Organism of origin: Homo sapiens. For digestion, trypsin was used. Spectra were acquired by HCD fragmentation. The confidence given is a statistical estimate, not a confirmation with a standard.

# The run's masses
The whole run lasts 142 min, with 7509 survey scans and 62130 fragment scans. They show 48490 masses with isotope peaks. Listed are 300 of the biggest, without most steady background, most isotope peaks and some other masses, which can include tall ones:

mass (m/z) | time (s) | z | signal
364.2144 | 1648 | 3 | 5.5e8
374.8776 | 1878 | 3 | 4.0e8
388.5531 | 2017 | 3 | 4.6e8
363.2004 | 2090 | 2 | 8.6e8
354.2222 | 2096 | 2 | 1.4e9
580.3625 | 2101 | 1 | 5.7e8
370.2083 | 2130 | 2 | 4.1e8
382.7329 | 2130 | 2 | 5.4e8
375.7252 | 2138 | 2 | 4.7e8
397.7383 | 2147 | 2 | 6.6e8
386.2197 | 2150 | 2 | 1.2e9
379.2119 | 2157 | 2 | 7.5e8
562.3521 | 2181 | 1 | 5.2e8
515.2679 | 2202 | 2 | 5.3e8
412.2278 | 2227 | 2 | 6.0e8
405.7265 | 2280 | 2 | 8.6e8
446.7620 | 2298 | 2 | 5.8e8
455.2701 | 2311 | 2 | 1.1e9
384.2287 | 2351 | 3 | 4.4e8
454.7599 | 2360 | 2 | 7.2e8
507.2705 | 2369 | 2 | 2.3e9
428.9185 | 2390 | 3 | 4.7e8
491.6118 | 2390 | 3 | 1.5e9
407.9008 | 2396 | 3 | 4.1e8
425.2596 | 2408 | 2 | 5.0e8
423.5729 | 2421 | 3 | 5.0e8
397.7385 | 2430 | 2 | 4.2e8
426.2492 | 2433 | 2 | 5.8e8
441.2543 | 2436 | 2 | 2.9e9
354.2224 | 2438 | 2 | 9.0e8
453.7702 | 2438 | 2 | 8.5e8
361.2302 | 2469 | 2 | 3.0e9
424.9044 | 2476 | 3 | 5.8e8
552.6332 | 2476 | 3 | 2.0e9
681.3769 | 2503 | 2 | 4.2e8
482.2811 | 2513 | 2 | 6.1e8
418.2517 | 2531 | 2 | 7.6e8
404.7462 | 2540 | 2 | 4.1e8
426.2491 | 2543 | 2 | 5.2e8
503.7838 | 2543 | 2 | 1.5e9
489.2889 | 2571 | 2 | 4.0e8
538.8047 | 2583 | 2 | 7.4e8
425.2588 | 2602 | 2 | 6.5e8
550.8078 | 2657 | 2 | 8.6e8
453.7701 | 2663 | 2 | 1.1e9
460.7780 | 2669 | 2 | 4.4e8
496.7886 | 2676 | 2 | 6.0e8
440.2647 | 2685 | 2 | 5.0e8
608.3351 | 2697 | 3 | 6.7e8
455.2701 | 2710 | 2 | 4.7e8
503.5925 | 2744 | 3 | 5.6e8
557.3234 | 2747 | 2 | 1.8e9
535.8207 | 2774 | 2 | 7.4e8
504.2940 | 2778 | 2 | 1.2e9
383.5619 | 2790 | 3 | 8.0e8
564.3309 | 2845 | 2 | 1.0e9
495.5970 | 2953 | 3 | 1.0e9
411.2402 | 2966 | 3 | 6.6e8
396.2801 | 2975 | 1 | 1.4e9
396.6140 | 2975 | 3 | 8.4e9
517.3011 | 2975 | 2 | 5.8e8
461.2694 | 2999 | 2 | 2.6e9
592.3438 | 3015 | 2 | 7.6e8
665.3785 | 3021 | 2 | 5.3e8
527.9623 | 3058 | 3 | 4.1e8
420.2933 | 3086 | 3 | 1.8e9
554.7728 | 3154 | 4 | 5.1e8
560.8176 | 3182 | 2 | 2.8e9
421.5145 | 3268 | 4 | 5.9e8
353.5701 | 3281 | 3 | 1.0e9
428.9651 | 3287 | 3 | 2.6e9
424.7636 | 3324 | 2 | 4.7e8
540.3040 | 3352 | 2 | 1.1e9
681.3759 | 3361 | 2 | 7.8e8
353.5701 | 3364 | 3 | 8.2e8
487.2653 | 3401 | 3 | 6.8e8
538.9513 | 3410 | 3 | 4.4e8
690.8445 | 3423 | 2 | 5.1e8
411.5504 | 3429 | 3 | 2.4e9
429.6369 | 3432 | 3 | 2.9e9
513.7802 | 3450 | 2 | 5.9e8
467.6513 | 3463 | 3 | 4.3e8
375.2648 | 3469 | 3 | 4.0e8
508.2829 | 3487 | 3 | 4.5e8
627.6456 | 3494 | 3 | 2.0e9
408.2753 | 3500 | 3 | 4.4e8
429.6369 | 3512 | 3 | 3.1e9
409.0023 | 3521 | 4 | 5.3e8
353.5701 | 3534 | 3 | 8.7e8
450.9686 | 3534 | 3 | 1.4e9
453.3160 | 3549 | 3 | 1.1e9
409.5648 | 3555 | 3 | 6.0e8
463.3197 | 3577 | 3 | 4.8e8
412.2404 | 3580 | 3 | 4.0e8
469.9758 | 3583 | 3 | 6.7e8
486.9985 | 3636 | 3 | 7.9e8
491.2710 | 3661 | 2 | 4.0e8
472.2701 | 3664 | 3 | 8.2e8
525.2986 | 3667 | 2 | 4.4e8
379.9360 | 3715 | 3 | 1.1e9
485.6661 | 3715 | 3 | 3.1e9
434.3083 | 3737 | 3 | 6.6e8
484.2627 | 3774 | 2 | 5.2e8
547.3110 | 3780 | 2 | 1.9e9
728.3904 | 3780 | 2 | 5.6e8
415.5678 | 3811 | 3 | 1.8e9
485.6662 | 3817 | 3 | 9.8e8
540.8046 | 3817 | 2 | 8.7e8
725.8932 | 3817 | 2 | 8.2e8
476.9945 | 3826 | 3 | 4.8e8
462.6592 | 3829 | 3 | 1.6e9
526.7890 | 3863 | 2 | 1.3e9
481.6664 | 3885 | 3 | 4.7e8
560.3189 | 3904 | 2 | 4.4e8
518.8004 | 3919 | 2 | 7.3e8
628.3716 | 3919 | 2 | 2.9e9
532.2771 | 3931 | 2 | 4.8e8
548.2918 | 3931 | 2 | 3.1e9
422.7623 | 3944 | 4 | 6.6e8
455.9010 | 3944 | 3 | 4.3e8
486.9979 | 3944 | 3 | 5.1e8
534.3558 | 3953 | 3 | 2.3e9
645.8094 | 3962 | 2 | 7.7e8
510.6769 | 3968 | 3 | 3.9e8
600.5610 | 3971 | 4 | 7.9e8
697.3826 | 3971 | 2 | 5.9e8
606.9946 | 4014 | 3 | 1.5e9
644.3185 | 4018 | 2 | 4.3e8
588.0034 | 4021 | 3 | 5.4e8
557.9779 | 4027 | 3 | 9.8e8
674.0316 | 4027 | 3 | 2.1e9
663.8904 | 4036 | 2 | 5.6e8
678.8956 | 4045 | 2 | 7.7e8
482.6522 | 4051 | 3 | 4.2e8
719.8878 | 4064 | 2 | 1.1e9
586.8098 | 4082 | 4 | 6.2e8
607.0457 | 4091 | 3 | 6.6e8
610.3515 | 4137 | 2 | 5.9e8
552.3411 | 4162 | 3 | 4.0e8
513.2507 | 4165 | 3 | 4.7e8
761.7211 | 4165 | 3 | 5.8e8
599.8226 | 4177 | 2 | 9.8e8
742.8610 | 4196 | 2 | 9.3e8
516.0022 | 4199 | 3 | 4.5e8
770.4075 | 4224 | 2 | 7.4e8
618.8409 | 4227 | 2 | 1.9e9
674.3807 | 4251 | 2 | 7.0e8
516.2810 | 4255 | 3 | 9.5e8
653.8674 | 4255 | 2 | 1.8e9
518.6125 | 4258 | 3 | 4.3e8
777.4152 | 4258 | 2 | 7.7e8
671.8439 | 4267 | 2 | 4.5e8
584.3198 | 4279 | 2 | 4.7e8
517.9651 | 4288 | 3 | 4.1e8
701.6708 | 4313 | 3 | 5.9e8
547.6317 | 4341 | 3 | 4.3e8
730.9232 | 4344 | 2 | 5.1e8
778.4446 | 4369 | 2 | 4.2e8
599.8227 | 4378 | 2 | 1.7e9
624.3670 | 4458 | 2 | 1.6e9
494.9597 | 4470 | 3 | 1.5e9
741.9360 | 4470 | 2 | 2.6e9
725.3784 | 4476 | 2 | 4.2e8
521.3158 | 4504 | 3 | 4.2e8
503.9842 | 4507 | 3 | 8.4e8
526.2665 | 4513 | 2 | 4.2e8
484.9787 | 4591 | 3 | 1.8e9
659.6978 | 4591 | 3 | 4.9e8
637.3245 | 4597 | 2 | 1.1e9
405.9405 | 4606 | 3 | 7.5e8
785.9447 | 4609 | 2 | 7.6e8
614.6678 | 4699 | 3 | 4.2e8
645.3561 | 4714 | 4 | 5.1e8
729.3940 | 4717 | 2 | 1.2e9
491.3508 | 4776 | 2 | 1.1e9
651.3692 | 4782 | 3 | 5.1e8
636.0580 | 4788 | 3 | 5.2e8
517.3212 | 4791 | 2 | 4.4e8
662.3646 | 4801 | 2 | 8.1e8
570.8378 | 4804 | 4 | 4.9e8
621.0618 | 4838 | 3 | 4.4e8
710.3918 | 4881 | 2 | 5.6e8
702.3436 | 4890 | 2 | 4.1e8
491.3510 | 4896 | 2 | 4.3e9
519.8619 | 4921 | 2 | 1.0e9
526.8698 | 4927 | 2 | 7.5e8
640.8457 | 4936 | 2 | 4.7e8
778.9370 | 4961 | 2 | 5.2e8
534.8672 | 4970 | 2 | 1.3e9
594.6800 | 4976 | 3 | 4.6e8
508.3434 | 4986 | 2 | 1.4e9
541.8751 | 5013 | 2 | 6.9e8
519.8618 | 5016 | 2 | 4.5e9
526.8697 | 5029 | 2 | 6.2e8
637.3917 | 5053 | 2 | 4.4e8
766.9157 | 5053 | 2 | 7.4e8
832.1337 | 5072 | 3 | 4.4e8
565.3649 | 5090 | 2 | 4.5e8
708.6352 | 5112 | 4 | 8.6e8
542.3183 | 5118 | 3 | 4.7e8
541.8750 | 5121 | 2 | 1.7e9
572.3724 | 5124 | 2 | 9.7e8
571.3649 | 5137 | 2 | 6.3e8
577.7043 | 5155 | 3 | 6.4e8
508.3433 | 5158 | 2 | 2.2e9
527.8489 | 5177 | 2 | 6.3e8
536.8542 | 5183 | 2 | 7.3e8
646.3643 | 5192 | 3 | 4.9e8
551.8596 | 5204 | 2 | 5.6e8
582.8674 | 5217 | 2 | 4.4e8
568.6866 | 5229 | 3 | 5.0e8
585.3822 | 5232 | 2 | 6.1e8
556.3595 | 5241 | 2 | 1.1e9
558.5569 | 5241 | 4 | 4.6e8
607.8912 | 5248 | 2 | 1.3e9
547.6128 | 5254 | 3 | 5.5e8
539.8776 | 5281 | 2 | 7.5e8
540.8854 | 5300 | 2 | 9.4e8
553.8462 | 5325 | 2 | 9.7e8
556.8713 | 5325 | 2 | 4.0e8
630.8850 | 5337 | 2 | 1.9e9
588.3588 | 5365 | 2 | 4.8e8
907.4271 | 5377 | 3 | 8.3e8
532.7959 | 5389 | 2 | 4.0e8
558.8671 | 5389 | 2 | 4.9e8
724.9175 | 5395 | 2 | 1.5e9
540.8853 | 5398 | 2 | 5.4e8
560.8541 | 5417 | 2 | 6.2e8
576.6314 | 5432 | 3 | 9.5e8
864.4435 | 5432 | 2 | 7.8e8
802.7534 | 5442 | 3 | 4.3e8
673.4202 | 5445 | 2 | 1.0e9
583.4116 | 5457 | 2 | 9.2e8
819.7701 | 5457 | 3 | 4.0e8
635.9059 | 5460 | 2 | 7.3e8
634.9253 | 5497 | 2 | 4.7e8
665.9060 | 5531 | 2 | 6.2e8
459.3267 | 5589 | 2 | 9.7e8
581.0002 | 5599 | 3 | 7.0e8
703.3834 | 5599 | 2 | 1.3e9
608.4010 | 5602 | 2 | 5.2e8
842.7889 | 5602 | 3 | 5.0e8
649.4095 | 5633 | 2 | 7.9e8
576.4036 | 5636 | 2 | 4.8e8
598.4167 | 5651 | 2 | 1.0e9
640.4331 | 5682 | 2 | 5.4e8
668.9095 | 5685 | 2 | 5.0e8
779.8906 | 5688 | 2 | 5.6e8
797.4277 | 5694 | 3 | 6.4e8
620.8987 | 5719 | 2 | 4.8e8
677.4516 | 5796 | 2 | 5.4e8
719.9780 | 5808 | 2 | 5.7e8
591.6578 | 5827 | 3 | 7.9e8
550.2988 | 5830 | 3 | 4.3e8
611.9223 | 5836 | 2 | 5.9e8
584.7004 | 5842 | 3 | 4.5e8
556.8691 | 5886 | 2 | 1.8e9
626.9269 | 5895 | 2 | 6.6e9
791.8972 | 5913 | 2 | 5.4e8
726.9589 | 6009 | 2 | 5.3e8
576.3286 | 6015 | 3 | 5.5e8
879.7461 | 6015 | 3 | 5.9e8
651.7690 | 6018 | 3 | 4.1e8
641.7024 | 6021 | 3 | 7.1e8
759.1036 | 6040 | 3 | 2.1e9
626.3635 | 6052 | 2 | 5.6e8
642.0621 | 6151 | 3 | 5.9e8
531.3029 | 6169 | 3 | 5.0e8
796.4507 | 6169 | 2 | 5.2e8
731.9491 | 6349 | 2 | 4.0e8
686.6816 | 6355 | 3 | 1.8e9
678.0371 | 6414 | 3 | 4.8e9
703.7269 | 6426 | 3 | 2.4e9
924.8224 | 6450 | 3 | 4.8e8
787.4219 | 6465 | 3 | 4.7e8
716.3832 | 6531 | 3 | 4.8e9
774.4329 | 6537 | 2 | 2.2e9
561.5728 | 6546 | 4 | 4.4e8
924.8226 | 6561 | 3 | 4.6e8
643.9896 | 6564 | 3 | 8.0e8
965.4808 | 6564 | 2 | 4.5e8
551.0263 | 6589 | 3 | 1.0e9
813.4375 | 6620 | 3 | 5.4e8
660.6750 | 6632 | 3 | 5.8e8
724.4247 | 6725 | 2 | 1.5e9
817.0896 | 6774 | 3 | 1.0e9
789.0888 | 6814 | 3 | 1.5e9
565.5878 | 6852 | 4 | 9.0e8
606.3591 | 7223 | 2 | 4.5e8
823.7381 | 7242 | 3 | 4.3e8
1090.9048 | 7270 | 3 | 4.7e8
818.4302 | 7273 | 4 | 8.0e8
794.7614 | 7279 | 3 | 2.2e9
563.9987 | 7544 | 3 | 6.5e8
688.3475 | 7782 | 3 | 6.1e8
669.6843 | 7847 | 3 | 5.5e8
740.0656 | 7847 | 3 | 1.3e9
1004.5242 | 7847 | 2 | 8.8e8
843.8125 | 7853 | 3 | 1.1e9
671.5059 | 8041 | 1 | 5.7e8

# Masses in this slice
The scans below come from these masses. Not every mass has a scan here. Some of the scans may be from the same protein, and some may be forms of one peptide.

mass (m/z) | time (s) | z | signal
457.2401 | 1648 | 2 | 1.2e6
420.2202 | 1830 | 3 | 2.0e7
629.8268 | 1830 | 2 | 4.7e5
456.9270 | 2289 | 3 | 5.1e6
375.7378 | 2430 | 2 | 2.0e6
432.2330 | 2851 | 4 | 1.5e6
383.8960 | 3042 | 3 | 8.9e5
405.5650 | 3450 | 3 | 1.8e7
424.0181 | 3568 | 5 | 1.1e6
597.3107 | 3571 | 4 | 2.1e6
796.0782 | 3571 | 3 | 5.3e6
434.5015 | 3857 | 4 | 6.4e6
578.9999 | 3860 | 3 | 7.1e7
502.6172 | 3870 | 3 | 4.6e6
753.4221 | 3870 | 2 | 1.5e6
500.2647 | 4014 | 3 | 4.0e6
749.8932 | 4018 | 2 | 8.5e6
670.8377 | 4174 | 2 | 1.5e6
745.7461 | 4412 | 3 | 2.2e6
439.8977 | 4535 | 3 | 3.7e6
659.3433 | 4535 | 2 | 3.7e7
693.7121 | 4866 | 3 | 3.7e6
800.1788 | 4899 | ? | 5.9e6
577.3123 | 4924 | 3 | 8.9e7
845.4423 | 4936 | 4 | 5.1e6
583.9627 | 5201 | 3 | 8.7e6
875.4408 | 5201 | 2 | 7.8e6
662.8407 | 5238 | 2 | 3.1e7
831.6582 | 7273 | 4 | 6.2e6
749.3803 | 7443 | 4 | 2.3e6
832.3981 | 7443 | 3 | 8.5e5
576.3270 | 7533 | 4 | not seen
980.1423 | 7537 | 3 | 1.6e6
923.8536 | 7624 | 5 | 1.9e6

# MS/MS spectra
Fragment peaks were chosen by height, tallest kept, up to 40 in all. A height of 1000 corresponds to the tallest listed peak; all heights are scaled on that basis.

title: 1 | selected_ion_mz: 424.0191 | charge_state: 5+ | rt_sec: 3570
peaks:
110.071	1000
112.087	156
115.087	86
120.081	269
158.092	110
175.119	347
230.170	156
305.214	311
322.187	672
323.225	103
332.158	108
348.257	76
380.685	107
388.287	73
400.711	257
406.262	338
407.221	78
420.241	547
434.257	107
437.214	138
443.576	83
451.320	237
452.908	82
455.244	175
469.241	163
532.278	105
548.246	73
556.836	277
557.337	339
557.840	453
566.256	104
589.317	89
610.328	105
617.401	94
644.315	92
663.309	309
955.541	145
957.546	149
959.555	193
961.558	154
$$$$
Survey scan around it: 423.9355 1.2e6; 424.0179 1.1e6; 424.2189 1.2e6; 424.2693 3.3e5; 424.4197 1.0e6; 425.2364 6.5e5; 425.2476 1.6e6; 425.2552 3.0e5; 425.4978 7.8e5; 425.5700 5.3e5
Best match: [TMTpro]-DFRQPDRHPPEDFR
Match probability: 99%
From: RNA-binding protein 12B (RBM12B, Q8IXT5)
Ion assignments:
110.071,immonium H
112.087,immonium R-NH3
120.081,immonium F
158.092,y1-NH3
175.119,y1
305.214,cleaved tag
322.187,y2
332.158,y5²⁺
380.685,y6²⁺
407.221,b7³⁺
420.241,b1
437.214,y3
452.908,b8³⁺
532.278,b6²⁺
548.246,y4-H2O
566.256,y4
610.328,b7²⁺
663.309,y5

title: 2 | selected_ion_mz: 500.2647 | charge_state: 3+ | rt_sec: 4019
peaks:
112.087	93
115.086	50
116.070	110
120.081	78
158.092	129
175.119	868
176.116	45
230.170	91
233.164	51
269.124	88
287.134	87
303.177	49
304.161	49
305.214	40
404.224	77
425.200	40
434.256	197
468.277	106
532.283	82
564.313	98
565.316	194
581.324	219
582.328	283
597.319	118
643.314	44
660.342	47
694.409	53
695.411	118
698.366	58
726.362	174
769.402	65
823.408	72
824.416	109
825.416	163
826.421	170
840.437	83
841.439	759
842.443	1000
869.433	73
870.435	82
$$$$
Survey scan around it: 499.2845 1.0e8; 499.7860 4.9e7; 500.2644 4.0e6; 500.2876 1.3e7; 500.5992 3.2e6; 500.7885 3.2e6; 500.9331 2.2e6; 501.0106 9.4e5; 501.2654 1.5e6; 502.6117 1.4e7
Best match: [TMTpro]-YEELQQTAGR
Match probability: 99%
From: Keratin, type II cytoskeletal 5 (KRT5, P13647) (or a close relative)
Ion assignments:
112.087,immonium R-NH3
158.092,y1-NH3
175.119,y1
303.177,y3
305.214,cleaved tag
404.224,y4
468.277,b1
532.283,y5
597.319,b2
643.314,y6-NH3
660.342,y6
698.366,a3
726.362,b3

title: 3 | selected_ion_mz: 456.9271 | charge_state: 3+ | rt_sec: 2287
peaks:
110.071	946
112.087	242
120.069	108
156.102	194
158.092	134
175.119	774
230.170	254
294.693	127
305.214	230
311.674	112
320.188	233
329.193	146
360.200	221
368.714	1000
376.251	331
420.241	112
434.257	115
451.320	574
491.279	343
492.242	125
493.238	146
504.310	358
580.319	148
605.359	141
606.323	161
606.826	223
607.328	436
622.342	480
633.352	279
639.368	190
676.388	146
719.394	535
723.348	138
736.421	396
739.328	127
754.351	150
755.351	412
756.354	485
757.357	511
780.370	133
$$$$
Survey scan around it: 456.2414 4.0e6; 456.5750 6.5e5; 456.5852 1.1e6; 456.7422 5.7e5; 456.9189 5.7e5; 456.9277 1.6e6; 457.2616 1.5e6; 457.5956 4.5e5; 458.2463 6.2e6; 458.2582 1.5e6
Best match: [TMTpro]-AQEPPGRGPR
Match probability: 99%
From: Growth/differentiation factor 6 (GDF6, Q6KF10)
Ion assignments:
112.087,immonium R-NH3
158.092,y1-NH3
175.119,y1
305.214,cleaved tag
311.674,y6-NH3²⁺
320.188,y6²⁺
329.193,y3
360.200,y7-NH3²⁺
368.714,y7²⁺
376.251,b1
504.310,b2
605.359,a3
622.342,y6-NH3
633.352,b3
639.368,y6
719.394,y7-NH3
736.421,y7

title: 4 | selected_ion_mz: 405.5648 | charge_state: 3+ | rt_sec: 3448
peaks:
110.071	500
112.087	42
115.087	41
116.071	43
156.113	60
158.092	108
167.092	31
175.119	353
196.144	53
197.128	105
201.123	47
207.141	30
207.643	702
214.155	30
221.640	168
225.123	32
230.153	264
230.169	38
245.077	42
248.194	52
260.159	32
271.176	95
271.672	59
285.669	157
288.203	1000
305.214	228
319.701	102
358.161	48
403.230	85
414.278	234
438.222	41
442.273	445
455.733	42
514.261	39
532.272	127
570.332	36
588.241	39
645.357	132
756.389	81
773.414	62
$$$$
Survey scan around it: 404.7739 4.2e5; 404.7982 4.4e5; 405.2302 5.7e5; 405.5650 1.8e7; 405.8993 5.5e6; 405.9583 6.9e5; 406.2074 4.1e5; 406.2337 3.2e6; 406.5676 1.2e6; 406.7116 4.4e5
Best match: [TMTpro]-HQLEDLR
Match probability: 99%
From: RNA-binding protein 12B (RBM12B, Q8IXT5)
Ion assignments:
110.071,immonium H
112.087,immonium R-NH3
158.092,y1-NH3
175.119,y1
221.640,b1²⁺
245.077,int. ED
271.176,y2-NH3
285.669,b2²⁺
288.203,y2
305.214,cleaved tag
358.161,int. LED
403.230,y3
414.278,a1
442.273,b1
455.733,b5-NH3²⁺
514.261,y4-H2O
532.272,y4
570.332,b2
645.357,y5
756.389,y6-NH3
773.414,y6

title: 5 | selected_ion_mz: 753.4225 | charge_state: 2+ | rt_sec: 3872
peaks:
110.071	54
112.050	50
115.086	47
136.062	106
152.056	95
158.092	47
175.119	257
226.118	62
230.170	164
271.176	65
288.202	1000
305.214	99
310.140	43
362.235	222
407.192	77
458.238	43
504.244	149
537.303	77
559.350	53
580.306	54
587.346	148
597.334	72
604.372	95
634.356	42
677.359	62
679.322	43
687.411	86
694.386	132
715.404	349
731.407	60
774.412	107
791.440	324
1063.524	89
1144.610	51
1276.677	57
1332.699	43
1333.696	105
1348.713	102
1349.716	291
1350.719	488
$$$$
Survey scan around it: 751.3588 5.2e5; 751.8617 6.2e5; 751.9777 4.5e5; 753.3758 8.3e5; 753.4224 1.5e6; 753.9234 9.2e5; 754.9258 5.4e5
Best match: [TMTpro]-GPQQPPPPDLR
Match probability: 99%
From: Growth/differentiation factor 6 (GDF6, Q6KF10)
Ion assignments:
158.092,y1-NH3
175.119,y1
226.118,int. PQ
271.176,y2-NH3
288.202,y2
305.214,cleaved tag
310.140,int. PPD
362.235,b1
407.192,int. PPPD
504.244,int. PPPPD
559.350,a3
580.306,y5-NH3
587.346,b3
597.334,y5
677.359,y6-NH3
687.411,a4
694.386,y6
715.404,b4
774.412,y7-NH3
791.440,y7
1144.610,y10

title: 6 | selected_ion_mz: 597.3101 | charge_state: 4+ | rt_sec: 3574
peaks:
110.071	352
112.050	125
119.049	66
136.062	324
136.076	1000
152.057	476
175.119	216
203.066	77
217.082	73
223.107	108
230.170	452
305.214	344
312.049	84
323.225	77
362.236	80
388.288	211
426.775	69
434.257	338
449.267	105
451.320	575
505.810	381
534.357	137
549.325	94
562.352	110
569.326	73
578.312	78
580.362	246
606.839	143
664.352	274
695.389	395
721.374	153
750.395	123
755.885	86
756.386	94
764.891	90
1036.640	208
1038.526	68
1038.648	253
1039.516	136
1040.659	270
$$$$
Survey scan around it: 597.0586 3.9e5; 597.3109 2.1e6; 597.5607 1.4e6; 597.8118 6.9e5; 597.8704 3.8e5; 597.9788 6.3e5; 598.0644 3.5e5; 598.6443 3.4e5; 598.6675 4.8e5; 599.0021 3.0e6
Best match: [TMTpro]-GSEK[TMTpro]SDDNSYDEK[TMTpro]
Match probability: 99%
From: Serine--tRNA ligase, cytoplasmic (SARS1, P49591)
Ion assignments:
136.076,immonium Y
203.066,int. SD
217.082,int. SE
305.214,cleaved tag
362.236,b1
449.267,b2
451.320,y1
505.810,b4²⁺
549.325,b5²⁺
562.352,y2-H2O
578.312,b3
580.362,y2
606.839,b6²⁺
664.352,b7²⁺
695.389,y3
721.374,b8²⁺
750.395,int. K[TMTpro]SDD
755.885,b9-H2O²⁺
756.386,b9-H2O²⁺ isotope
764.891,b9²⁺

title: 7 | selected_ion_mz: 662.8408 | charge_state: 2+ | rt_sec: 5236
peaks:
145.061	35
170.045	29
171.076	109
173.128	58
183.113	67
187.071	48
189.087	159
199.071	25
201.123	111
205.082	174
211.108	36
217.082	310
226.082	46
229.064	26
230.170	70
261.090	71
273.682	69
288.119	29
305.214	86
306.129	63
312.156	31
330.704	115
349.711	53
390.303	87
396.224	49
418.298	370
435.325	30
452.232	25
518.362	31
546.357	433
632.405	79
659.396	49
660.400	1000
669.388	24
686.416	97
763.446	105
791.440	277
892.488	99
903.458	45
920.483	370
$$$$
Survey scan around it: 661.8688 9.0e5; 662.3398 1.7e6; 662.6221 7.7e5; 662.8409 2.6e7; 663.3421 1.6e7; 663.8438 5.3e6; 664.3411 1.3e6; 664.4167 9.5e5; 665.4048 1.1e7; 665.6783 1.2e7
Best match: [TMTpro]-LQNMEVTDA
Match probability: 99%
From: Serine--tRNA ligase, cytoplasmic (SARS1, P49591)
Ion assignments:
173.128,int. VT-CO
183.113,int. VT-H2O
187.071,y2-H2O
189.087,int. TD-CO
199.071,int. TD-H2O
201.123,int. VT
205.082,y2
217.082,int. TD
261.090,int. ME
288.119,y3-H2O
305.214,cleaved tag
306.129,y3
390.303,a1
418.298,b1
518.362,a2
546.357,b2
632.405,a3
660.400,b3
763.446,a4
791.440,b4
892.488,a5
903.458,b5-NH3
920.483,b5

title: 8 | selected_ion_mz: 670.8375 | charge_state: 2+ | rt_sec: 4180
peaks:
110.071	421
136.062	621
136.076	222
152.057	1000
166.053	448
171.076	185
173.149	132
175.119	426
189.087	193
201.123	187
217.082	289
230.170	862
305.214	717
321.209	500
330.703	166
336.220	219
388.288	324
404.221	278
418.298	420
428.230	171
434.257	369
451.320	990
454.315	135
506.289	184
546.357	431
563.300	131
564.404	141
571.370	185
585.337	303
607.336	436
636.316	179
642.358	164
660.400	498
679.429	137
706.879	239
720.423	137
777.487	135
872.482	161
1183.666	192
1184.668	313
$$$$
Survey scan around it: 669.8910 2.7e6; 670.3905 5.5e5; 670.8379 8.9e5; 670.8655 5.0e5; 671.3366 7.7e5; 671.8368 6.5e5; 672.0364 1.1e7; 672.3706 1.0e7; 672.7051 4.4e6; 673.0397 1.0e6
Relative to scan 7, this peptide measures about 15.99 Da heavier. Recurring here: that scan's b1, b2 and b3.
Best match: [TMTpro]-LQNM[Oxidation]EVTDA
Match probability: 90%
From: Serine--tRNA ligase, cytoplasmic (SARS1, P49591)
Ion assignments:
305.214,cleaved tag
418.298,b1
546.357,b2
660.400,b3
872.482,b5-CH4SO

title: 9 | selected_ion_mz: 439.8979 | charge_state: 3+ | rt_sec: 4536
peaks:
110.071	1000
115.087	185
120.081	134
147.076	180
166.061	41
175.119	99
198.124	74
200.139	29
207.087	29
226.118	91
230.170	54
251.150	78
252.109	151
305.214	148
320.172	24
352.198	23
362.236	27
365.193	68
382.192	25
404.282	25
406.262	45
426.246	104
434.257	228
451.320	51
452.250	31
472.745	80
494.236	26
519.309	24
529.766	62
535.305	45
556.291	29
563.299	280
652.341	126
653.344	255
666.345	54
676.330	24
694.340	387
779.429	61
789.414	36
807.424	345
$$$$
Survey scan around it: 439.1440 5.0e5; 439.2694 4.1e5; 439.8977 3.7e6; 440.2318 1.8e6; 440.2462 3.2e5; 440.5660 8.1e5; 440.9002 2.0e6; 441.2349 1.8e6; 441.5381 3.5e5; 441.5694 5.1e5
Best match: [TMTpro]-EEMIHNLQ
Match probability: 99%
From: 26S proteasome non-ATPase regulatory subunit 12 (PSMD12, O00232)
Ion assignments:
110.071,immonium H
147.076,y1
251.150,int. IH
252.109,int. HN
305.214,cleaved tag
365.193,int. IHN
382.192,int. MIH
406.262,a1
434.257,b1
472.745,b5²⁺
494.236,y4-NH3
529.766,b6²⁺
535.305,a2
563.299,b2
666.345,a3
676.330,b3-H2O
694.340,b3
779.429,a4
789.414,b4-H2O
807.424,b4

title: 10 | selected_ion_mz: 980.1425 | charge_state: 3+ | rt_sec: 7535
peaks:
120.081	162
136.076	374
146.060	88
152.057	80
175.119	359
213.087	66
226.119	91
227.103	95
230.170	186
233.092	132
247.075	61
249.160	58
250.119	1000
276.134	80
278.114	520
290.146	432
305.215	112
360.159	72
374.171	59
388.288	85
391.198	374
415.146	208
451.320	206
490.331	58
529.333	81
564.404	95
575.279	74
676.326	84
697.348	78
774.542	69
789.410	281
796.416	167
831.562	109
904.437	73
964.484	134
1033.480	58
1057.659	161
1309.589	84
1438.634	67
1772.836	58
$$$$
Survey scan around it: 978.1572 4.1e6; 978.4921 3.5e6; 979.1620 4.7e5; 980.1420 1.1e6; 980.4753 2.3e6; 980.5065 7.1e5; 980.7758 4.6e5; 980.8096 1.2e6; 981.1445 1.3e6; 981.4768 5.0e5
Best match: NYIMDFQVGK[TMTpro]EFEEDLTGIDDR
Match probability: 99%
From: Retinol-binding protein 1 (RBP1, P09455)
Ion assignments:
120.081,immonium F
136.076,immonium Y
175.119,y1
247.075,int. MD
250.119,a2
276.134,int. FQ
278.114,b2
290.146,y2
305.215,cleaved tag
360.159,int. IMD
374.171,b3-NH3
391.198,b3
490.331,int. GK[TMTpro]
575.279,y5
676.326,y6
789.410,y7
904.437,y8
964.484,y14²⁺
1033.480,y9
1309.589,y11
1438.634,y12

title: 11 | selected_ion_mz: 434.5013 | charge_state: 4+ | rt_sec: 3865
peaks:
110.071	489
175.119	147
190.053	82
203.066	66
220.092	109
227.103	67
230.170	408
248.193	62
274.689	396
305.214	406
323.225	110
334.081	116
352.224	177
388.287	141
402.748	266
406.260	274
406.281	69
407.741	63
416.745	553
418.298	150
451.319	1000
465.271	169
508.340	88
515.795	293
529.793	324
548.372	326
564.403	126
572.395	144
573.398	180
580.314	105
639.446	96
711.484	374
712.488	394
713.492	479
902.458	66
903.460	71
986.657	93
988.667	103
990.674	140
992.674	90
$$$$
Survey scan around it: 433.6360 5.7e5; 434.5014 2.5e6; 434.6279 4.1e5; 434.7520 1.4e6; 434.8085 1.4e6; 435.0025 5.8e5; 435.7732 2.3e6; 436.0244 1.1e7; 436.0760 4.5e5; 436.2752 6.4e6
Best match: [TMTpro]-RLEEPEEPK[TMTpro]
Match probability: 98%
From: Eukaryotic translation initiation factor 3 subunit J (EIF3J, O75822)
Ion assignments:
274.689,y2²⁺
305.214,cleaved tag
352.224,b3²⁺
407.741,b4-H2O²⁺
416.745,b4²⁺
451.319,y1
465.271,b5²⁺
529.793,b6²⁺
548.372,y2

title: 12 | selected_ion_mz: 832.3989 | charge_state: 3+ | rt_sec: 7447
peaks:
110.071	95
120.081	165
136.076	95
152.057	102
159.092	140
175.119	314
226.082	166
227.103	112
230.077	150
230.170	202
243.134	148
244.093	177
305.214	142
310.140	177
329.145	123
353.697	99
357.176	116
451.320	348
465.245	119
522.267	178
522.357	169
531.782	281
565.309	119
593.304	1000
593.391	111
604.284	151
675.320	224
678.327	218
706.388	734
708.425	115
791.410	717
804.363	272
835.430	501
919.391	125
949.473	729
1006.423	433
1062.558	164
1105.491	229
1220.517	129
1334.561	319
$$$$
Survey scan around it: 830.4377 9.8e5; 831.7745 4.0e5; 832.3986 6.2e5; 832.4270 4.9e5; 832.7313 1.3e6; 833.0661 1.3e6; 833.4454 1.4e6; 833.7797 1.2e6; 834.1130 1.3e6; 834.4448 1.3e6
Best match: [TMTpro]-C[Carbamidomethyl]GALENLVNDVSDEAWNER
Match probability: 99%
From: Leucine-rich repeat-containing protein 1 (LRRC1, Q9BTT6)
Ion assignments:
159.092,immonium W
175.119,y1
226.082,int. EN-H2O
230.077,int. ND
243.134,int. LE
244.093,int. EN
305.214,cleaved tag
329.145,int. VND
357.176,int. LEN
465.245,b1
522.267,b2
565.309,a3
593.304,b3
604.284,y4
675.320,y5
706.388,b4
804.363,y6
835.430,b5
919.391,y7
949.473,b6
1006.423,y8
1062.558,b7
1105.491,y9
1220.517,y10
1334.561,y11

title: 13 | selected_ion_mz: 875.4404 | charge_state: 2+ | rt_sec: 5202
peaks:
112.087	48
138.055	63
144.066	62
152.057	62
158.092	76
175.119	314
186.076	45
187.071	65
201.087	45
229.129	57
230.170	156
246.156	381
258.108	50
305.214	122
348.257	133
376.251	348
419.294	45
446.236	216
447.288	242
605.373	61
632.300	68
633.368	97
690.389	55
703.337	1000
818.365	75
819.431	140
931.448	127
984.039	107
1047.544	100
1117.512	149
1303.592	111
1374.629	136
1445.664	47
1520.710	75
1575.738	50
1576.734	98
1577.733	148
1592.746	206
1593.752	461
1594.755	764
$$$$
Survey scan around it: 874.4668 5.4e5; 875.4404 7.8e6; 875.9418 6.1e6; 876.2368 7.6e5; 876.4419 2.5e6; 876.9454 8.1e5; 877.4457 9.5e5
Best match: [TMTpro]-AAWGELDAGEAEAR
Match probability: 99%
From: Growth/differentiation factor 6 (GDF6, Q6KF10)
Ion assignments:
112.087,immonium R-NH3
158.092,y1-NH3
175.119,y1
187.071,int. GE
201.087,int. EA
229.129,y2-NH3
246.156,y2
258.108,int. AGE
305.214,cleaved tag
348.257,a1
376.251,b1
419.294,a2
446.236,y4
447.288,b2
605.373,a3
632.300,y6
633.368,b3
690.389,b4
703.337,y7
818.365,y8
819.431,b5
931.448,y9
1047.544,b7
1117.512,y11
1303.592,y12
1374.629,y13

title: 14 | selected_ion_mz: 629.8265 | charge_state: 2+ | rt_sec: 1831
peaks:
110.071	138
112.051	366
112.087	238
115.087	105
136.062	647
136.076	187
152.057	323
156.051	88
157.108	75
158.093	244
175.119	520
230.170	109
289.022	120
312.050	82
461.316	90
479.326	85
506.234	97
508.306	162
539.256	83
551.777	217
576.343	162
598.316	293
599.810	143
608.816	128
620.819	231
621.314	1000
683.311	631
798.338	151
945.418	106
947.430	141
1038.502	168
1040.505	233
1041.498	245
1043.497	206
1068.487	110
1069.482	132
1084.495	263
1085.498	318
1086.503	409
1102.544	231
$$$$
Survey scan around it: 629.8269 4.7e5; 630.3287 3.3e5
Best match: [TMTpro]-RDGSYGSGR
Match probability: 98%
From: Serine/arginine-rich splicing factor 4 (SRSF4, Q08170)
Ion assignments:
112.087,immonium R-NH3
136.076,immonium Y
157.108,y1-H2O
158.093,y1-NH3
175.119,y1
461.316,b1
539.256,y5
576.343,b2
620.819,precursor-H2O²⁺
621.314,precursor-NH3²⁺
683.311,y7
798.338,y8

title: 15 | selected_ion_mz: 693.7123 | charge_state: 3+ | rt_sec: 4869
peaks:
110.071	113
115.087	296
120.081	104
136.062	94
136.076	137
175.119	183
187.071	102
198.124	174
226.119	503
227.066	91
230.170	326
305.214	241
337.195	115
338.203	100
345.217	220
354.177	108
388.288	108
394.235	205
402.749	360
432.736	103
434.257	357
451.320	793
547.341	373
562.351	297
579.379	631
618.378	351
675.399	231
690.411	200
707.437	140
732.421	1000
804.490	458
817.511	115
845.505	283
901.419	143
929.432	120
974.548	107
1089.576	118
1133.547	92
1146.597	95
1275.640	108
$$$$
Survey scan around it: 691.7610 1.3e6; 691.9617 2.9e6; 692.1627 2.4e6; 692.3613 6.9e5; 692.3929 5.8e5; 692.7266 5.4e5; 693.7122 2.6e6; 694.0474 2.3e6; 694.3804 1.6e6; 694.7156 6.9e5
Best match: [TMTpro]-ELAGGLEDGEPQQK[TMTpro]
Match probability: 99%
From: Zinc phosphodiesterase ELAC protein 2 (ELAC2, Q9BQ52)
Ion assignments:
187.071,int. GE
198.124,int. PQ-CO
226.119,int. PQ
305.214,cleaved tag
354.177,int. PQQ
394.235,y4-NH3²⁺
402.749,y4²⁺
434.257,b1
451.320,y1
547.341,b2
562.351,y2-NH3
579.379,y2
618.378,b3
675.399,b4
690.411,y3-NH3
707.437,y3
732.421,b5
804.490,y4
817.511,a6
845.505,b6
974.548,b7
1089.576,b8
1146.597,b9
1275.640,b10

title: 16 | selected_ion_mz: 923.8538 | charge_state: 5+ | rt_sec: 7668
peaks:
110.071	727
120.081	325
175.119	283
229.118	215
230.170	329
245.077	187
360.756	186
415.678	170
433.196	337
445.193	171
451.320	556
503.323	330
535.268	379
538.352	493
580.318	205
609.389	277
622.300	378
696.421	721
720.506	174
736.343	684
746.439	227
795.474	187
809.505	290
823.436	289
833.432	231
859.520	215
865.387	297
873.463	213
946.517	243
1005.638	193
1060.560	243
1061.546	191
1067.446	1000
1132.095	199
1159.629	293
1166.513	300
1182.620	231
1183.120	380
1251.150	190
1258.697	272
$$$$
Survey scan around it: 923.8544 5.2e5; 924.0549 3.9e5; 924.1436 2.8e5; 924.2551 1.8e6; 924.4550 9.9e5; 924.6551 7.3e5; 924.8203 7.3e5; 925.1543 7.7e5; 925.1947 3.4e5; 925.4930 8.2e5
Best match: [TMTpro]-DDSNESDVVESLDEIYHTGTFAQIHEMQDLGDK[TMTpro]LR
Match probability: 90%
From: Lon protease homolog, mitochondrial (LONP1, P36776)
Ion assignments:
110.071,immonium H
120.081,immonium F
175.119,y1
229.118,int. VE
245.077,int. DE
360.756,y3²⁺
445.193,int. ESLD
503.323,y6²⁺
535.268,b2
622.300,b3
720.506,y3
736.343,b4
823.436,y11²⁺
865.387,b5
1005.638,y6
1067.446,b7
1132.095,y17²⁺
1166.513,b8
1182.620,y18²⁺
1183.120,y18²⁺ isotope
1251.150,y19²⁺

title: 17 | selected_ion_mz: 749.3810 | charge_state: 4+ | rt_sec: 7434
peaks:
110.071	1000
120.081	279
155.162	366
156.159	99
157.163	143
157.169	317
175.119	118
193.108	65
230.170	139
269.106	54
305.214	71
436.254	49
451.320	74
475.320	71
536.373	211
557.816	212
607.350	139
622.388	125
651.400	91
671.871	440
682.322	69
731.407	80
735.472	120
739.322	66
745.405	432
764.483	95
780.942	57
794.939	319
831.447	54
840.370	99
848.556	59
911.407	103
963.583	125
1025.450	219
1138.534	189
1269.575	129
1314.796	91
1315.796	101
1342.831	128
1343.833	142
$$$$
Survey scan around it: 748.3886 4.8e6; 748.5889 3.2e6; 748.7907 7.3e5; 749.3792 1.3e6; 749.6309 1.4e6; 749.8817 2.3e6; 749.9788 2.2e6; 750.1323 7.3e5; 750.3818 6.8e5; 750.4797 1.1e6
Best match: [TMTpro]-MMDK[TMTpro]VEFVHMLNATMC[Carbamidomethyl]ATTR
Match probability: 99%
From: Serine--tRNA ligase, cytoplasmic (SARS1, P49591)
Ion assignments:
110.071,immonium H
120.081,immonium F
175.119,y1
269.106,int. HM
305.214,cleaved tag
436.254,b1
557.816,b4²⁺
607.350,b5²⁺
671.871,b6²⁺
682.322,b3
739.322,y6
745.405,b7²⁺
794.939,b8²⁺
840.370,y7
911.407,y8
1025.450,y9
1138.534,y10
1269.575,y11

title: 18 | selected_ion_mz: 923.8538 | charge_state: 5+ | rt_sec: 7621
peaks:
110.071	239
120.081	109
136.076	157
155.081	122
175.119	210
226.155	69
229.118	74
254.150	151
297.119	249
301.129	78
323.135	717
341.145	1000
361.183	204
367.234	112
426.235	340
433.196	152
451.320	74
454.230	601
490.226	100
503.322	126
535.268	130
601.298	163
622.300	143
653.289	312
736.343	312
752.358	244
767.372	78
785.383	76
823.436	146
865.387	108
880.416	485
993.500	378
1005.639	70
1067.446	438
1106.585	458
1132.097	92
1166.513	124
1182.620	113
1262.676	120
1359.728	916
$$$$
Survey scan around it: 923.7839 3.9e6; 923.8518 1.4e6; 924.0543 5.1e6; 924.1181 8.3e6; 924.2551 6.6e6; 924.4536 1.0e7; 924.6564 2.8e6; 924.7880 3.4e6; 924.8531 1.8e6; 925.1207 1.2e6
The same precursor as scan 16. Shared peaks include that scan's b7, b8, y1, y6, y6²⁺, y11²⁺, y17²⁺ and y18²⁺.
Best match: [TMTpro]-DDSNESDVVESLDEIYHTGTFAQIHEMQDLGDK[TMTpro]LR
Match probability: 90%
From: Lon protease homolog, mitochondrial (LONP1, P36776)
Ion assignments:
110.071,immonium H
120.081,immonium F
136.076,immonium Y
175.119,y1
503.322,y6²⁺
535.268,b2
622.300,b3
736.343,b4
823.436,y11²⁺
865.387,b5
1005.639,y6
1067.446,b7
1132.097,y17²⁺
1166.513,b8
1182.620,y18²⁺

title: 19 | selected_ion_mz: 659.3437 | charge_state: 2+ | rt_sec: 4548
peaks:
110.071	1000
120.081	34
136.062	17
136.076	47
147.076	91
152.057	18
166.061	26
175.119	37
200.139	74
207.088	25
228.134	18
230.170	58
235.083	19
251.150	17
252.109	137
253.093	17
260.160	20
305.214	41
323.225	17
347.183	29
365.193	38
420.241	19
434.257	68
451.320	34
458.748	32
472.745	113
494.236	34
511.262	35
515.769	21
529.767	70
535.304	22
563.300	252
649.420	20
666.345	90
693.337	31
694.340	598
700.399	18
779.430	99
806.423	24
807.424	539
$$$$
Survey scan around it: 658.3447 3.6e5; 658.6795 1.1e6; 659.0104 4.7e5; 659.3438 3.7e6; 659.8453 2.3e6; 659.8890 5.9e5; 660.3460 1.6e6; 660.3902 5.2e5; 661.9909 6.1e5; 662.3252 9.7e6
Same neutral mass as scan 9, at another charge and at about the same time. Shared peaks include that scan's b1, b2, b3, b4, b5²⁺, b6²⁺ and y1.
Best match: [TMTpro]-EEMIHNLQ
Match probability: 99%
From: 26S proteasome non-ATPase regulatory subunit 12 (PSMD12, O00232)
Ion assignments:
110.071,immonium H
147.076,y1
200.139,int. NL-CO
228.134,int. NL
251.150,int. IH
252.109,int. HN
260.160,y2
305.214,cleaved tag
365.193,int. IHN
434.257,b1
472.745,b5²⁺
494.236,y4-NH3
511.262,y4
529.767,b6²⁺
535.304,a2
563.300,b2
666.345,a3
694.340,b3
779.430,a4
807.424,b4

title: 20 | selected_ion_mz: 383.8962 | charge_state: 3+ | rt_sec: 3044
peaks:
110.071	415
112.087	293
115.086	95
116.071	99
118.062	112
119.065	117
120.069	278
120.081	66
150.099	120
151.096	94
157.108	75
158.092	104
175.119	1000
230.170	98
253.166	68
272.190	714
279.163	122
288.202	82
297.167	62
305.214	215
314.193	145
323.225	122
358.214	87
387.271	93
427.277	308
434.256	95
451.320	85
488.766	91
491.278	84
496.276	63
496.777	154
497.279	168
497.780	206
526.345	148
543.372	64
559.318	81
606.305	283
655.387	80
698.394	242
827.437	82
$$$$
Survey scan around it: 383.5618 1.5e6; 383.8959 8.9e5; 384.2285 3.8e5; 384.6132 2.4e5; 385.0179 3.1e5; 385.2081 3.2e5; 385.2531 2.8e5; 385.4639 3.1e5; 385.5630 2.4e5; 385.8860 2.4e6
Best match: [TMTpro]-EGDVLRR with an M+1 precursor
Match probability: 95%
From: RNA-binding protein 12B (RBM12B, Q8IXT5)
Ion assignments:
112.087,immonium R-NH3
157.108,y1-H2O
158.092,y1-NH3
175.119,y1
272.190,y4²⁺
305.214,cleaved tag
314.193,y2-NH3
358.214,y6²⁺
427.277,y3-NH3
434.256,b1
491.278,b2
526.345,y4-NH3
543.372,y4
606.305,b3
698.394,y6-NH3

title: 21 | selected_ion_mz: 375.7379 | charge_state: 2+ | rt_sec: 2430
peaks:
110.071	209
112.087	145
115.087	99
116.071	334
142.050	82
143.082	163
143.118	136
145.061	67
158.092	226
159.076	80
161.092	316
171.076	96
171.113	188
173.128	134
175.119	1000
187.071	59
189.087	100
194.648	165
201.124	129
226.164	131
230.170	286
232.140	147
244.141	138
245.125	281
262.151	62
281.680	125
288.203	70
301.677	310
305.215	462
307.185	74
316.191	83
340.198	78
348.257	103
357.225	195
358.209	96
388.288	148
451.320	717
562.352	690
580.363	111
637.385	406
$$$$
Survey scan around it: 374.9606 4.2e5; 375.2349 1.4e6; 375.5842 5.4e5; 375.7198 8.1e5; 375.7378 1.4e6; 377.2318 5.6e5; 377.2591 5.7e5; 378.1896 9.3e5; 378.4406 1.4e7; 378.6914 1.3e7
Best match: unidentified

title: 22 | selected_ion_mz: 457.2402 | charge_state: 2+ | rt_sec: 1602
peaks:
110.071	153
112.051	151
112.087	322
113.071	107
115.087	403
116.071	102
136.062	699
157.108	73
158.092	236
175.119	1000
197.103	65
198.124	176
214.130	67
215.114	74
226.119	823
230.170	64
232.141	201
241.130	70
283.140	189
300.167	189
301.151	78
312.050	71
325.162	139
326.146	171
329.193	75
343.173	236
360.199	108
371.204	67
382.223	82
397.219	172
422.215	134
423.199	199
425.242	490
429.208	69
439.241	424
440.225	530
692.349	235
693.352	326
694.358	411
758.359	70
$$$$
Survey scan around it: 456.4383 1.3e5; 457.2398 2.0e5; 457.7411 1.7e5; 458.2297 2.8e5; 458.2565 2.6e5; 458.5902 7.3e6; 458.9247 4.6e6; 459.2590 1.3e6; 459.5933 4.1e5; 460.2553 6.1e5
Best match: no confident match

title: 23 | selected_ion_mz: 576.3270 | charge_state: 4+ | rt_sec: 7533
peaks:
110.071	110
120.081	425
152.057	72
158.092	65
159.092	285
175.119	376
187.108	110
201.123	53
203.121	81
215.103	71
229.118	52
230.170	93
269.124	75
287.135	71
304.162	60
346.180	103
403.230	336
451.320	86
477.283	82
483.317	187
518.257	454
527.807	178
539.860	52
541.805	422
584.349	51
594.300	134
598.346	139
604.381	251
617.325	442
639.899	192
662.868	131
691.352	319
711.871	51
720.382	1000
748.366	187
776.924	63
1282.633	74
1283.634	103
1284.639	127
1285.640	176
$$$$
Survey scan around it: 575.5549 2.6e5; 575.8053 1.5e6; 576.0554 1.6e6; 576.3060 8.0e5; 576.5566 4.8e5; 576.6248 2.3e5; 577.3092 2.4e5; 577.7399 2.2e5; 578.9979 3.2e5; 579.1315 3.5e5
Best match: [TMTpro]-K[TMTpro]LDLEAWFPGSGAFR
Match probability: 99%
From: Serine--tRNA ligase, cytoplasmic (SARS1, P49591)
Ion assignments:
120.081,immonium F
158.092,y1-NH3
159.092,immonium W
175.119,y1
346.180,y7²⁺
483.317,b3²⁺
539.860,b4²⁺
594.300,y6
604.381,b5²⁺
639.899,b6²⁺
691.352,y7

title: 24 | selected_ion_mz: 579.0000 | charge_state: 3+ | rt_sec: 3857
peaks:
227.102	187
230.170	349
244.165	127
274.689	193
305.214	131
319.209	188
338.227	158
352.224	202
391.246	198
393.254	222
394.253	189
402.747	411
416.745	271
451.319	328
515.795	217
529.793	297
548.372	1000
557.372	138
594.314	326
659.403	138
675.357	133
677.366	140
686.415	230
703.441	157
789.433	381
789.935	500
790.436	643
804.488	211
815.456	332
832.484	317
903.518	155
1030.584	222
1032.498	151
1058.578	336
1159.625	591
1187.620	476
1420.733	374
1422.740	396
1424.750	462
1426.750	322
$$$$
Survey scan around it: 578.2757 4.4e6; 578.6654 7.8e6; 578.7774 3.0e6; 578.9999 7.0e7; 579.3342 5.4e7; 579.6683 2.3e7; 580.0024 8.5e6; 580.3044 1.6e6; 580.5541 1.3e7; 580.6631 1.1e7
The same neutral mass as scan 11, in a different charge state and at about the same time. The peaks in common include scan 11's b3²⁺, b4²⁺, b6²⁺, y1, y2 and y2²⁺.
Best match: [TMTpro]-RLEEPEEPK[TMTpro]
Match probability: 99%
From: Eukaryotic translation initiation factor 3 subunit J (EIF3J, O75822)
Ion assignments:
227.102,int. EP
274.689,y2²⁺
305.214,cleaved tag
352.224,b3²⁺
416.745,b4²⁺
451.319,y1
529.793,b6²⁺
548.372,y2
557.372,b2-NH3
594.314,b7²⁺
659.403,y3-H2O
686.415,b3-NH3
703.441,b3
789.433,y4-NH3
804.488,a4
815.456,b4-NH3
832.484,b4
1030.584,a6
1058.578,b6
1159.625,a7
1187.620,b7

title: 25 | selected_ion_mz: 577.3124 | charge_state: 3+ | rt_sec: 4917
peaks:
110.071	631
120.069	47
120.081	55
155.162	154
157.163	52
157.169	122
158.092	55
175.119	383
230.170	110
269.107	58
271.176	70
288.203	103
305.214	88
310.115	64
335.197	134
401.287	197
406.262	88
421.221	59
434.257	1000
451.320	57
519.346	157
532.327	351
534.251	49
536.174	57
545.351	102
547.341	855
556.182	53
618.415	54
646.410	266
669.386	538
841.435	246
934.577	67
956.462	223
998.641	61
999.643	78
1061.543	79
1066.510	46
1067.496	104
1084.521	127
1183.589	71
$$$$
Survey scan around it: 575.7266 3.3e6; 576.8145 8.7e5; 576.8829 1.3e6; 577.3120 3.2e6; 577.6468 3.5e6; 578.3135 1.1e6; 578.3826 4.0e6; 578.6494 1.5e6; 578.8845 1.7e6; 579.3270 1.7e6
Best match: [TMTpro]-EIVQDGDHMIIR
Match probability: 99%
From: Retinol-binding protein 1 (RBP1, P09455)
Ion assignments:
110.071,immonium H
158.092,y1-NH3
175.119,y1
269.107,int. HM
271.176,y2-NH3
288.203,y2
305.214,cleaved tag
310.115,int. GDH
335.197,y5²⁺
401.287,y3
406.262,a1
421.221,y7²⁺
434.257,b1
519.346,a2
532.327,y4
534.251,y9-NH3²⁺
547.341,b2
618.415,a3
646.410,b3
669.386,y5
841.435,y7
956.462,y8
1061.543,b7
1066.510,y9-H2O
1067.496,y9-NH3
1084.521,y9
1183.589,y10

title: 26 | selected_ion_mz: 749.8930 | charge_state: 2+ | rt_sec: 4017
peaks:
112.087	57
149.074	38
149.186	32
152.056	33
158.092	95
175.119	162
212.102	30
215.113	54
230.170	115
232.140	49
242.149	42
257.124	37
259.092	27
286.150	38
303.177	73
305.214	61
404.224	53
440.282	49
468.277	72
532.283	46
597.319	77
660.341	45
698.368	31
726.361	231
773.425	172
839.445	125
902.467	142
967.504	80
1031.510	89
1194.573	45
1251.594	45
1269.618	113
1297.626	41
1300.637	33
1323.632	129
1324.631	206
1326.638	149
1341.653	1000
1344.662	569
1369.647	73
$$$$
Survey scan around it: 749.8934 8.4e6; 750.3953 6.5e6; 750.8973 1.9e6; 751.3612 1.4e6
The same neutral mass as scan 2, in a different charge state and at about the same time. Shared peaks include scan 2's b1, b2, b3, y1, y3, y4, y5 and y6.
Best match: [TMTpro]-YEELQQTAGR
Match probability: 99%
From: Keratin, type II cytoskeletal 5 (KRT5, P13647) (or a close relative)
Ion assignments:
112.087,immonium R-NH3
158.092,y1-NH3
175.119,y1
215.113,y2-NH3
232.140,y2
286.150,y3-NH3
303.177,y3
305.214,cleaved tag
404.224,y4
440.282,a1
468.277,b1
532.283,y5
597.319,b2
660.341,y6
698.368,a3
726.361,b3
773.425,y7
839.445,b4
902.467,y8
967.504,b5
1031.510,y9

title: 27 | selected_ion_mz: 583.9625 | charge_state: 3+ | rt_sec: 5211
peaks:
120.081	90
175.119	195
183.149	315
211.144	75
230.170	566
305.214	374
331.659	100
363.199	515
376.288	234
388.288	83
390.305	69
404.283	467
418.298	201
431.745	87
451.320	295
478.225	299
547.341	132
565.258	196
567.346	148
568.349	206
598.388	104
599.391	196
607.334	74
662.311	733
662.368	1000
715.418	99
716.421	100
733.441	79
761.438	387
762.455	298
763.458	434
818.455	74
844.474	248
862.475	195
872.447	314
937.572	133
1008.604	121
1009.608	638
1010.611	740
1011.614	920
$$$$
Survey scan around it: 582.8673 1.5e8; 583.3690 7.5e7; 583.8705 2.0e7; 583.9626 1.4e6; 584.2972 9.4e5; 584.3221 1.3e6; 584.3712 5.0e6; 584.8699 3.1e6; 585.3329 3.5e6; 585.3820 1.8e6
Best match: [TMTpro]-AAWGELDAGEAEAR
Match probability: 60%
From: Growth/differentiation factor 6 (GDF6, Q6KF10), if the peptide is right
Ion assignments:
175.119,y1
305.214,cleaved tag

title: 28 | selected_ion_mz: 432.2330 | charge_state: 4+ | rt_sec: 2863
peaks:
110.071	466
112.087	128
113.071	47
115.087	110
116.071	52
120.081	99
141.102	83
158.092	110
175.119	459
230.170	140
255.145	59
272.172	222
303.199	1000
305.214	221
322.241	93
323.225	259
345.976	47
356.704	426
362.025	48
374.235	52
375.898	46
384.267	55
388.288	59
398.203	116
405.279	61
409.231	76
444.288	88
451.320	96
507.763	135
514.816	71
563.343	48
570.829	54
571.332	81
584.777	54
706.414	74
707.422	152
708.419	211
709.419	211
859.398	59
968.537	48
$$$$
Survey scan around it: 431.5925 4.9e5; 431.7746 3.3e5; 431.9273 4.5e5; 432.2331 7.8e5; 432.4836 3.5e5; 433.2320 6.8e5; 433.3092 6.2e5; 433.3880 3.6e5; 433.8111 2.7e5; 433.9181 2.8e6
Best match: [TMTpro]-RPPEDDFRHPR
Match probability: 99%
From: RNA-binding protein 12B (RBM12B, Q8IXT5)
Ion assignments:
110.071,immonium H
112.087,immonium R-NH3
120.081,immonium F
158.092,y1-NH3
175.119,y1
255.145,y2-NH3
272.172,y2
305.214,cleaved tag
356.704,y5²⁺
409.231,y3
507.763,b6²⁺
584.777,y9²⁺

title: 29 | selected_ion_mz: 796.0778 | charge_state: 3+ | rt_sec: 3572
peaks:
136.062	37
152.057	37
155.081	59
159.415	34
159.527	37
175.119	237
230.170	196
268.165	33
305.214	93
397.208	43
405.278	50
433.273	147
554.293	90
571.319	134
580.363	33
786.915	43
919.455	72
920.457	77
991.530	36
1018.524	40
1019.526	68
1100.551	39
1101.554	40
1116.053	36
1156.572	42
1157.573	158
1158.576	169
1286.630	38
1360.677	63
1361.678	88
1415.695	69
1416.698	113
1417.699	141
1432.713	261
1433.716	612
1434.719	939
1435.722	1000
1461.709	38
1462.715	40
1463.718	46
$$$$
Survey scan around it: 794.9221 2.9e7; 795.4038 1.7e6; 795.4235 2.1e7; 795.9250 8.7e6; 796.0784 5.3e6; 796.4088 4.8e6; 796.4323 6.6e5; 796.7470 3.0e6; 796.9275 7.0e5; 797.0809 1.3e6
Best match: [TMTpro]-GSEK[TMTpro]SDDNSYDEK[TMTpro]
Match probability: 60%
Runners-up: [TMTpro]-QISAHGRSSSNVNGGPELDR with an M+1 precursor [10%]
More than one peptide fits the precursor and some of the fragments.
From: Serine--tRNA ligase, cytoplasmic (SARS1, P49591), if the peptide is right
Ion assignments (top candidate):
305.214,cleaved tag
580.363,y2
Looks chimeric with: [TMTpro]-QGGGGGGGSVPGIER, 2+, precursor 794.92. Ions: y1 175.119, y5 571.319, b9 919.455, b10 1018.524, y14 1156.572

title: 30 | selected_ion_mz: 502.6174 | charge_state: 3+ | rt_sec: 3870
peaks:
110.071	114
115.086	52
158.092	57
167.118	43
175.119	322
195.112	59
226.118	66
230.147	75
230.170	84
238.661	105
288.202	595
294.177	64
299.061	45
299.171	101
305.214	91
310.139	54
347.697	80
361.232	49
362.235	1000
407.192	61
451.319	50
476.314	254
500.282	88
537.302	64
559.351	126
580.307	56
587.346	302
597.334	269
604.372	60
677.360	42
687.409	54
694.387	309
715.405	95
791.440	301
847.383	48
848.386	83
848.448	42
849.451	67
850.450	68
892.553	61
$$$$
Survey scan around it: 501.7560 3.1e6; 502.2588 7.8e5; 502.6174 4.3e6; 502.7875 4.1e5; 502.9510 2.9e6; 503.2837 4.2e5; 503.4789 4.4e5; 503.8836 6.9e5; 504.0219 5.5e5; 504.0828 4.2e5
Same neutral mass as scan 5, at another charge and at about the same time. Recurring here: that scan's b1, b3, b4, y1, y2, y5, y6 and y7.
Best match: [TMTpro]-GPQQPPPPDLR
Match probability: 99%
From: Growth/differentiation factor 6 (GDF6, Q6KF10)
Ion assignments:
158.092,y1-NH3
167.118,int. PP-CO
175.119,y1
195.112,int. PP
226.118,int. PQ
288.202,y2
299.171,y5²⁺
305.214,cleaved tag
310.139,int. PPD
347.697,y6²⁺
362.235,b1
407.192,int. PPPD
500.282,y4
559.351,a3
580.307,y5-NH3
587.346,b3
597.334,y5
677.360,y6-NH3
687.409,a4
694.387,y6
715.405,b4
791.440,y7

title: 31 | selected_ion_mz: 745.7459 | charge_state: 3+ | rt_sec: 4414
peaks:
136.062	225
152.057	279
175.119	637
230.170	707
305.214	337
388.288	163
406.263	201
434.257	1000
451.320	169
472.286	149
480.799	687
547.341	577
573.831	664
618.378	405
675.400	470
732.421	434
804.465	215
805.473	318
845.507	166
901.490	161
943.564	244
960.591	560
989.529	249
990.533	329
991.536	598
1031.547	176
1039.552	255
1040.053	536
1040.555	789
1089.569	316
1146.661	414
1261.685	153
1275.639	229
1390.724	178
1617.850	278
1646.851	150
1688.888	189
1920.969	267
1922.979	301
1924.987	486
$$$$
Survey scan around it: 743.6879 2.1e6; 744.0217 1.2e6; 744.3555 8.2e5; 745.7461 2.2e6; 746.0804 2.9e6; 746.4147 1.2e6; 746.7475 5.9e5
Against scan 15, this peptide measures about 156.10 Da heavier. Recurring here: scan 15's b1, b2, b3, b4, b5, b6, b8 and b10. Moved by the same mass, divided by the ion's charge: scan 15's y4 to 960.591 (y5 here), y4²⁺ to 480.799 (y5²⁺ here).
Best match: [TMTpro]-ELAGGLEDGEPQQK[TMTpro]R
Match probability: 99%
From: Zinc phosphodiesterase ELAC protein 2 (ELAC2, Q9BQ52)
Ion assignments:
175.119,y1
305.214,cleaved tag
406.263,a1
434.257,b1
472.286,y5-NH3²⁺
480.799,y5²⁺
547.341,b2
573.831,y7²⁺
618.378,b3
675.400,b4
732.421,b5
845.507,b6
901.490,y14²⁺
943.564,y5-NH3
960.591,y5
1089.569,b8
1146.661,y7
1261.685,y8
1275.639,b10
1390.724,y9
1617.850,y12
1688.888,y13

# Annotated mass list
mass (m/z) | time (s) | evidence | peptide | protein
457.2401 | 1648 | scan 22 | unassigned | -
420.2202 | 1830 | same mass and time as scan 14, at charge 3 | [TMTpro]-RDGSYGSGR | SRSF4
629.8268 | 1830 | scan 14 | [TMTpro]-RDGSYGSGR | SRSF4
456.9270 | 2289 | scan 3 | [TMTpro]-AQEPPGRGPR | GDF6
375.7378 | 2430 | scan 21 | unassigned | -
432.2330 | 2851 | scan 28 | [TMTpro]-RPPEDDFRHPR | RBM12B
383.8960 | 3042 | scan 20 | [TMTpro]-EGDVLRR with an M+1 precursor | RBM12B
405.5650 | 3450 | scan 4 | [TMTpro]-HQLEDLR | RBM12B
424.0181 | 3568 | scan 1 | [TMTpro]-DFRQPDRHPPEDFR | RBM12B
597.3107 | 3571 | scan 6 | [TMTpro]-GSEK[TMTpro]SDDNSYDEK[TMTpro] | SARS1
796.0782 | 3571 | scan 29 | [TMTpro]-GSEK[TMTpro]SDDNSYDEK[TMTpro] (uncertain) | SARS1, if the peptide is right
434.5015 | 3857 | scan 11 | [TMTpro]-RLEEPEEPK[TMTpro] | EIF3J
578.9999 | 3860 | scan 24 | [TMTpro]-RLEEPEEPK[TMTpro] | EIF3J
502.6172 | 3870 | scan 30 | [TMTpro]-GPQQPPPPDLR | GDF6
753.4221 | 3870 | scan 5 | [TMTpro]-GPQQPPPPDLR | GDF6
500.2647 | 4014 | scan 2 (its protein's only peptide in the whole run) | [TMTpro]-YEELQQTAGR | KRT5 (or a close relative) (rests on one peptide)
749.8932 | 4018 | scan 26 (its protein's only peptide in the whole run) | [TMTpro]-YEELQQTAGR | KRT5 (or a close relative) (rests on one peptide)
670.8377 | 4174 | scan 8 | [TMTpro]-LQNM[Oxidation]EVTDA | SARS1
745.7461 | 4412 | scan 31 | [TMTpro]-ELAGGLEDGEPQQK[TMTpro]R | ELAC2
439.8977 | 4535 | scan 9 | [TMTpro]-EEMIHNLQ | PSMD12
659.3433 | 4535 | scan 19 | [TMTpro]-EEMIHNLQ | PSMD12
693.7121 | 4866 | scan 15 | [TMTpro]-ELAGGLEDGEPQQK[TMTpro] | ELAC2
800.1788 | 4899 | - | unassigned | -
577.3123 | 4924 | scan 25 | [TMTpro]-EIVQDGDHMIIR | RBP1
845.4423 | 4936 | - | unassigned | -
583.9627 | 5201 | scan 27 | [TMTpro]-AAWGELDAGEAEAR (uncertain) | GDF6, if the peptide is right
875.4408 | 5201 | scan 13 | [TMTpro]-AAWGELDAGEAEAR | GDF6
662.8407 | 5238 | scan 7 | [TMTpro]-LQNMEVTDA | SARS1
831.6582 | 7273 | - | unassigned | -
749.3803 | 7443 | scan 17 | [TMTpro]-MMDK[TMTpro]VEFVHMLNATMC[Carbamidomethyl]ATTR | SARS1
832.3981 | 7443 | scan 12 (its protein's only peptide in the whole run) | [TMTpro]-C[Carbamidomethyl]GALENLVNDVSDEAWNER | LRRC1 (rests on one peptide)
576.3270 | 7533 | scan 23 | [TMTpro]-K[TMTpro]LDLEAWFPGSGAFR | SARS1
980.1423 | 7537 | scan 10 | NYIMDFQVGK[TMTpro]EFEEDLTGIDDR | RBP1
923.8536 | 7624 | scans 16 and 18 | [TMTpro]-DDSNESDVVESLDEIYHTGTFAQIHEMQDLGDK[TMTpro]LR | LONP1

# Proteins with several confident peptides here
- Scans 1, 4, 20 and 28: 4 peptides of RNA-binding protein 12B (RBM12B, Q8IXT5). These scans cover residues 243-249, 529-535, 546-559 and 605-615 of its 1001 residues.
- Scans 3, 5, 13 and 30: 3 peptides of Growth/differentiation factor 6 (GDF6, Q6KF10). These scans cover residues 82-91, 235-248 and 251-261 of its 455 residues. Scan 27 may belong here too.
- Scans 6, 7, 8, 17 and 23: 4 peptides of Serine--tRNA ligase, cytoplasmic (SARS1, P49591). These scans cover residues 254-266, 376-390, 416-435 and 506-514 of its 514 residues. Scan 29 may belong here too.
- Scans 10 and 25: 2 peptides of Retinol-binding protein 1 (RBP1, P09455). These scans cover residues 42-53 and 60-81 of its 135 residues.
- Scans 15 and 31: 2 peptides of Zinc phosphodiesterase ELAC protein 2 (ELAC2, Q9BQ52). These scans cover residues 798-812 of its 826 residues.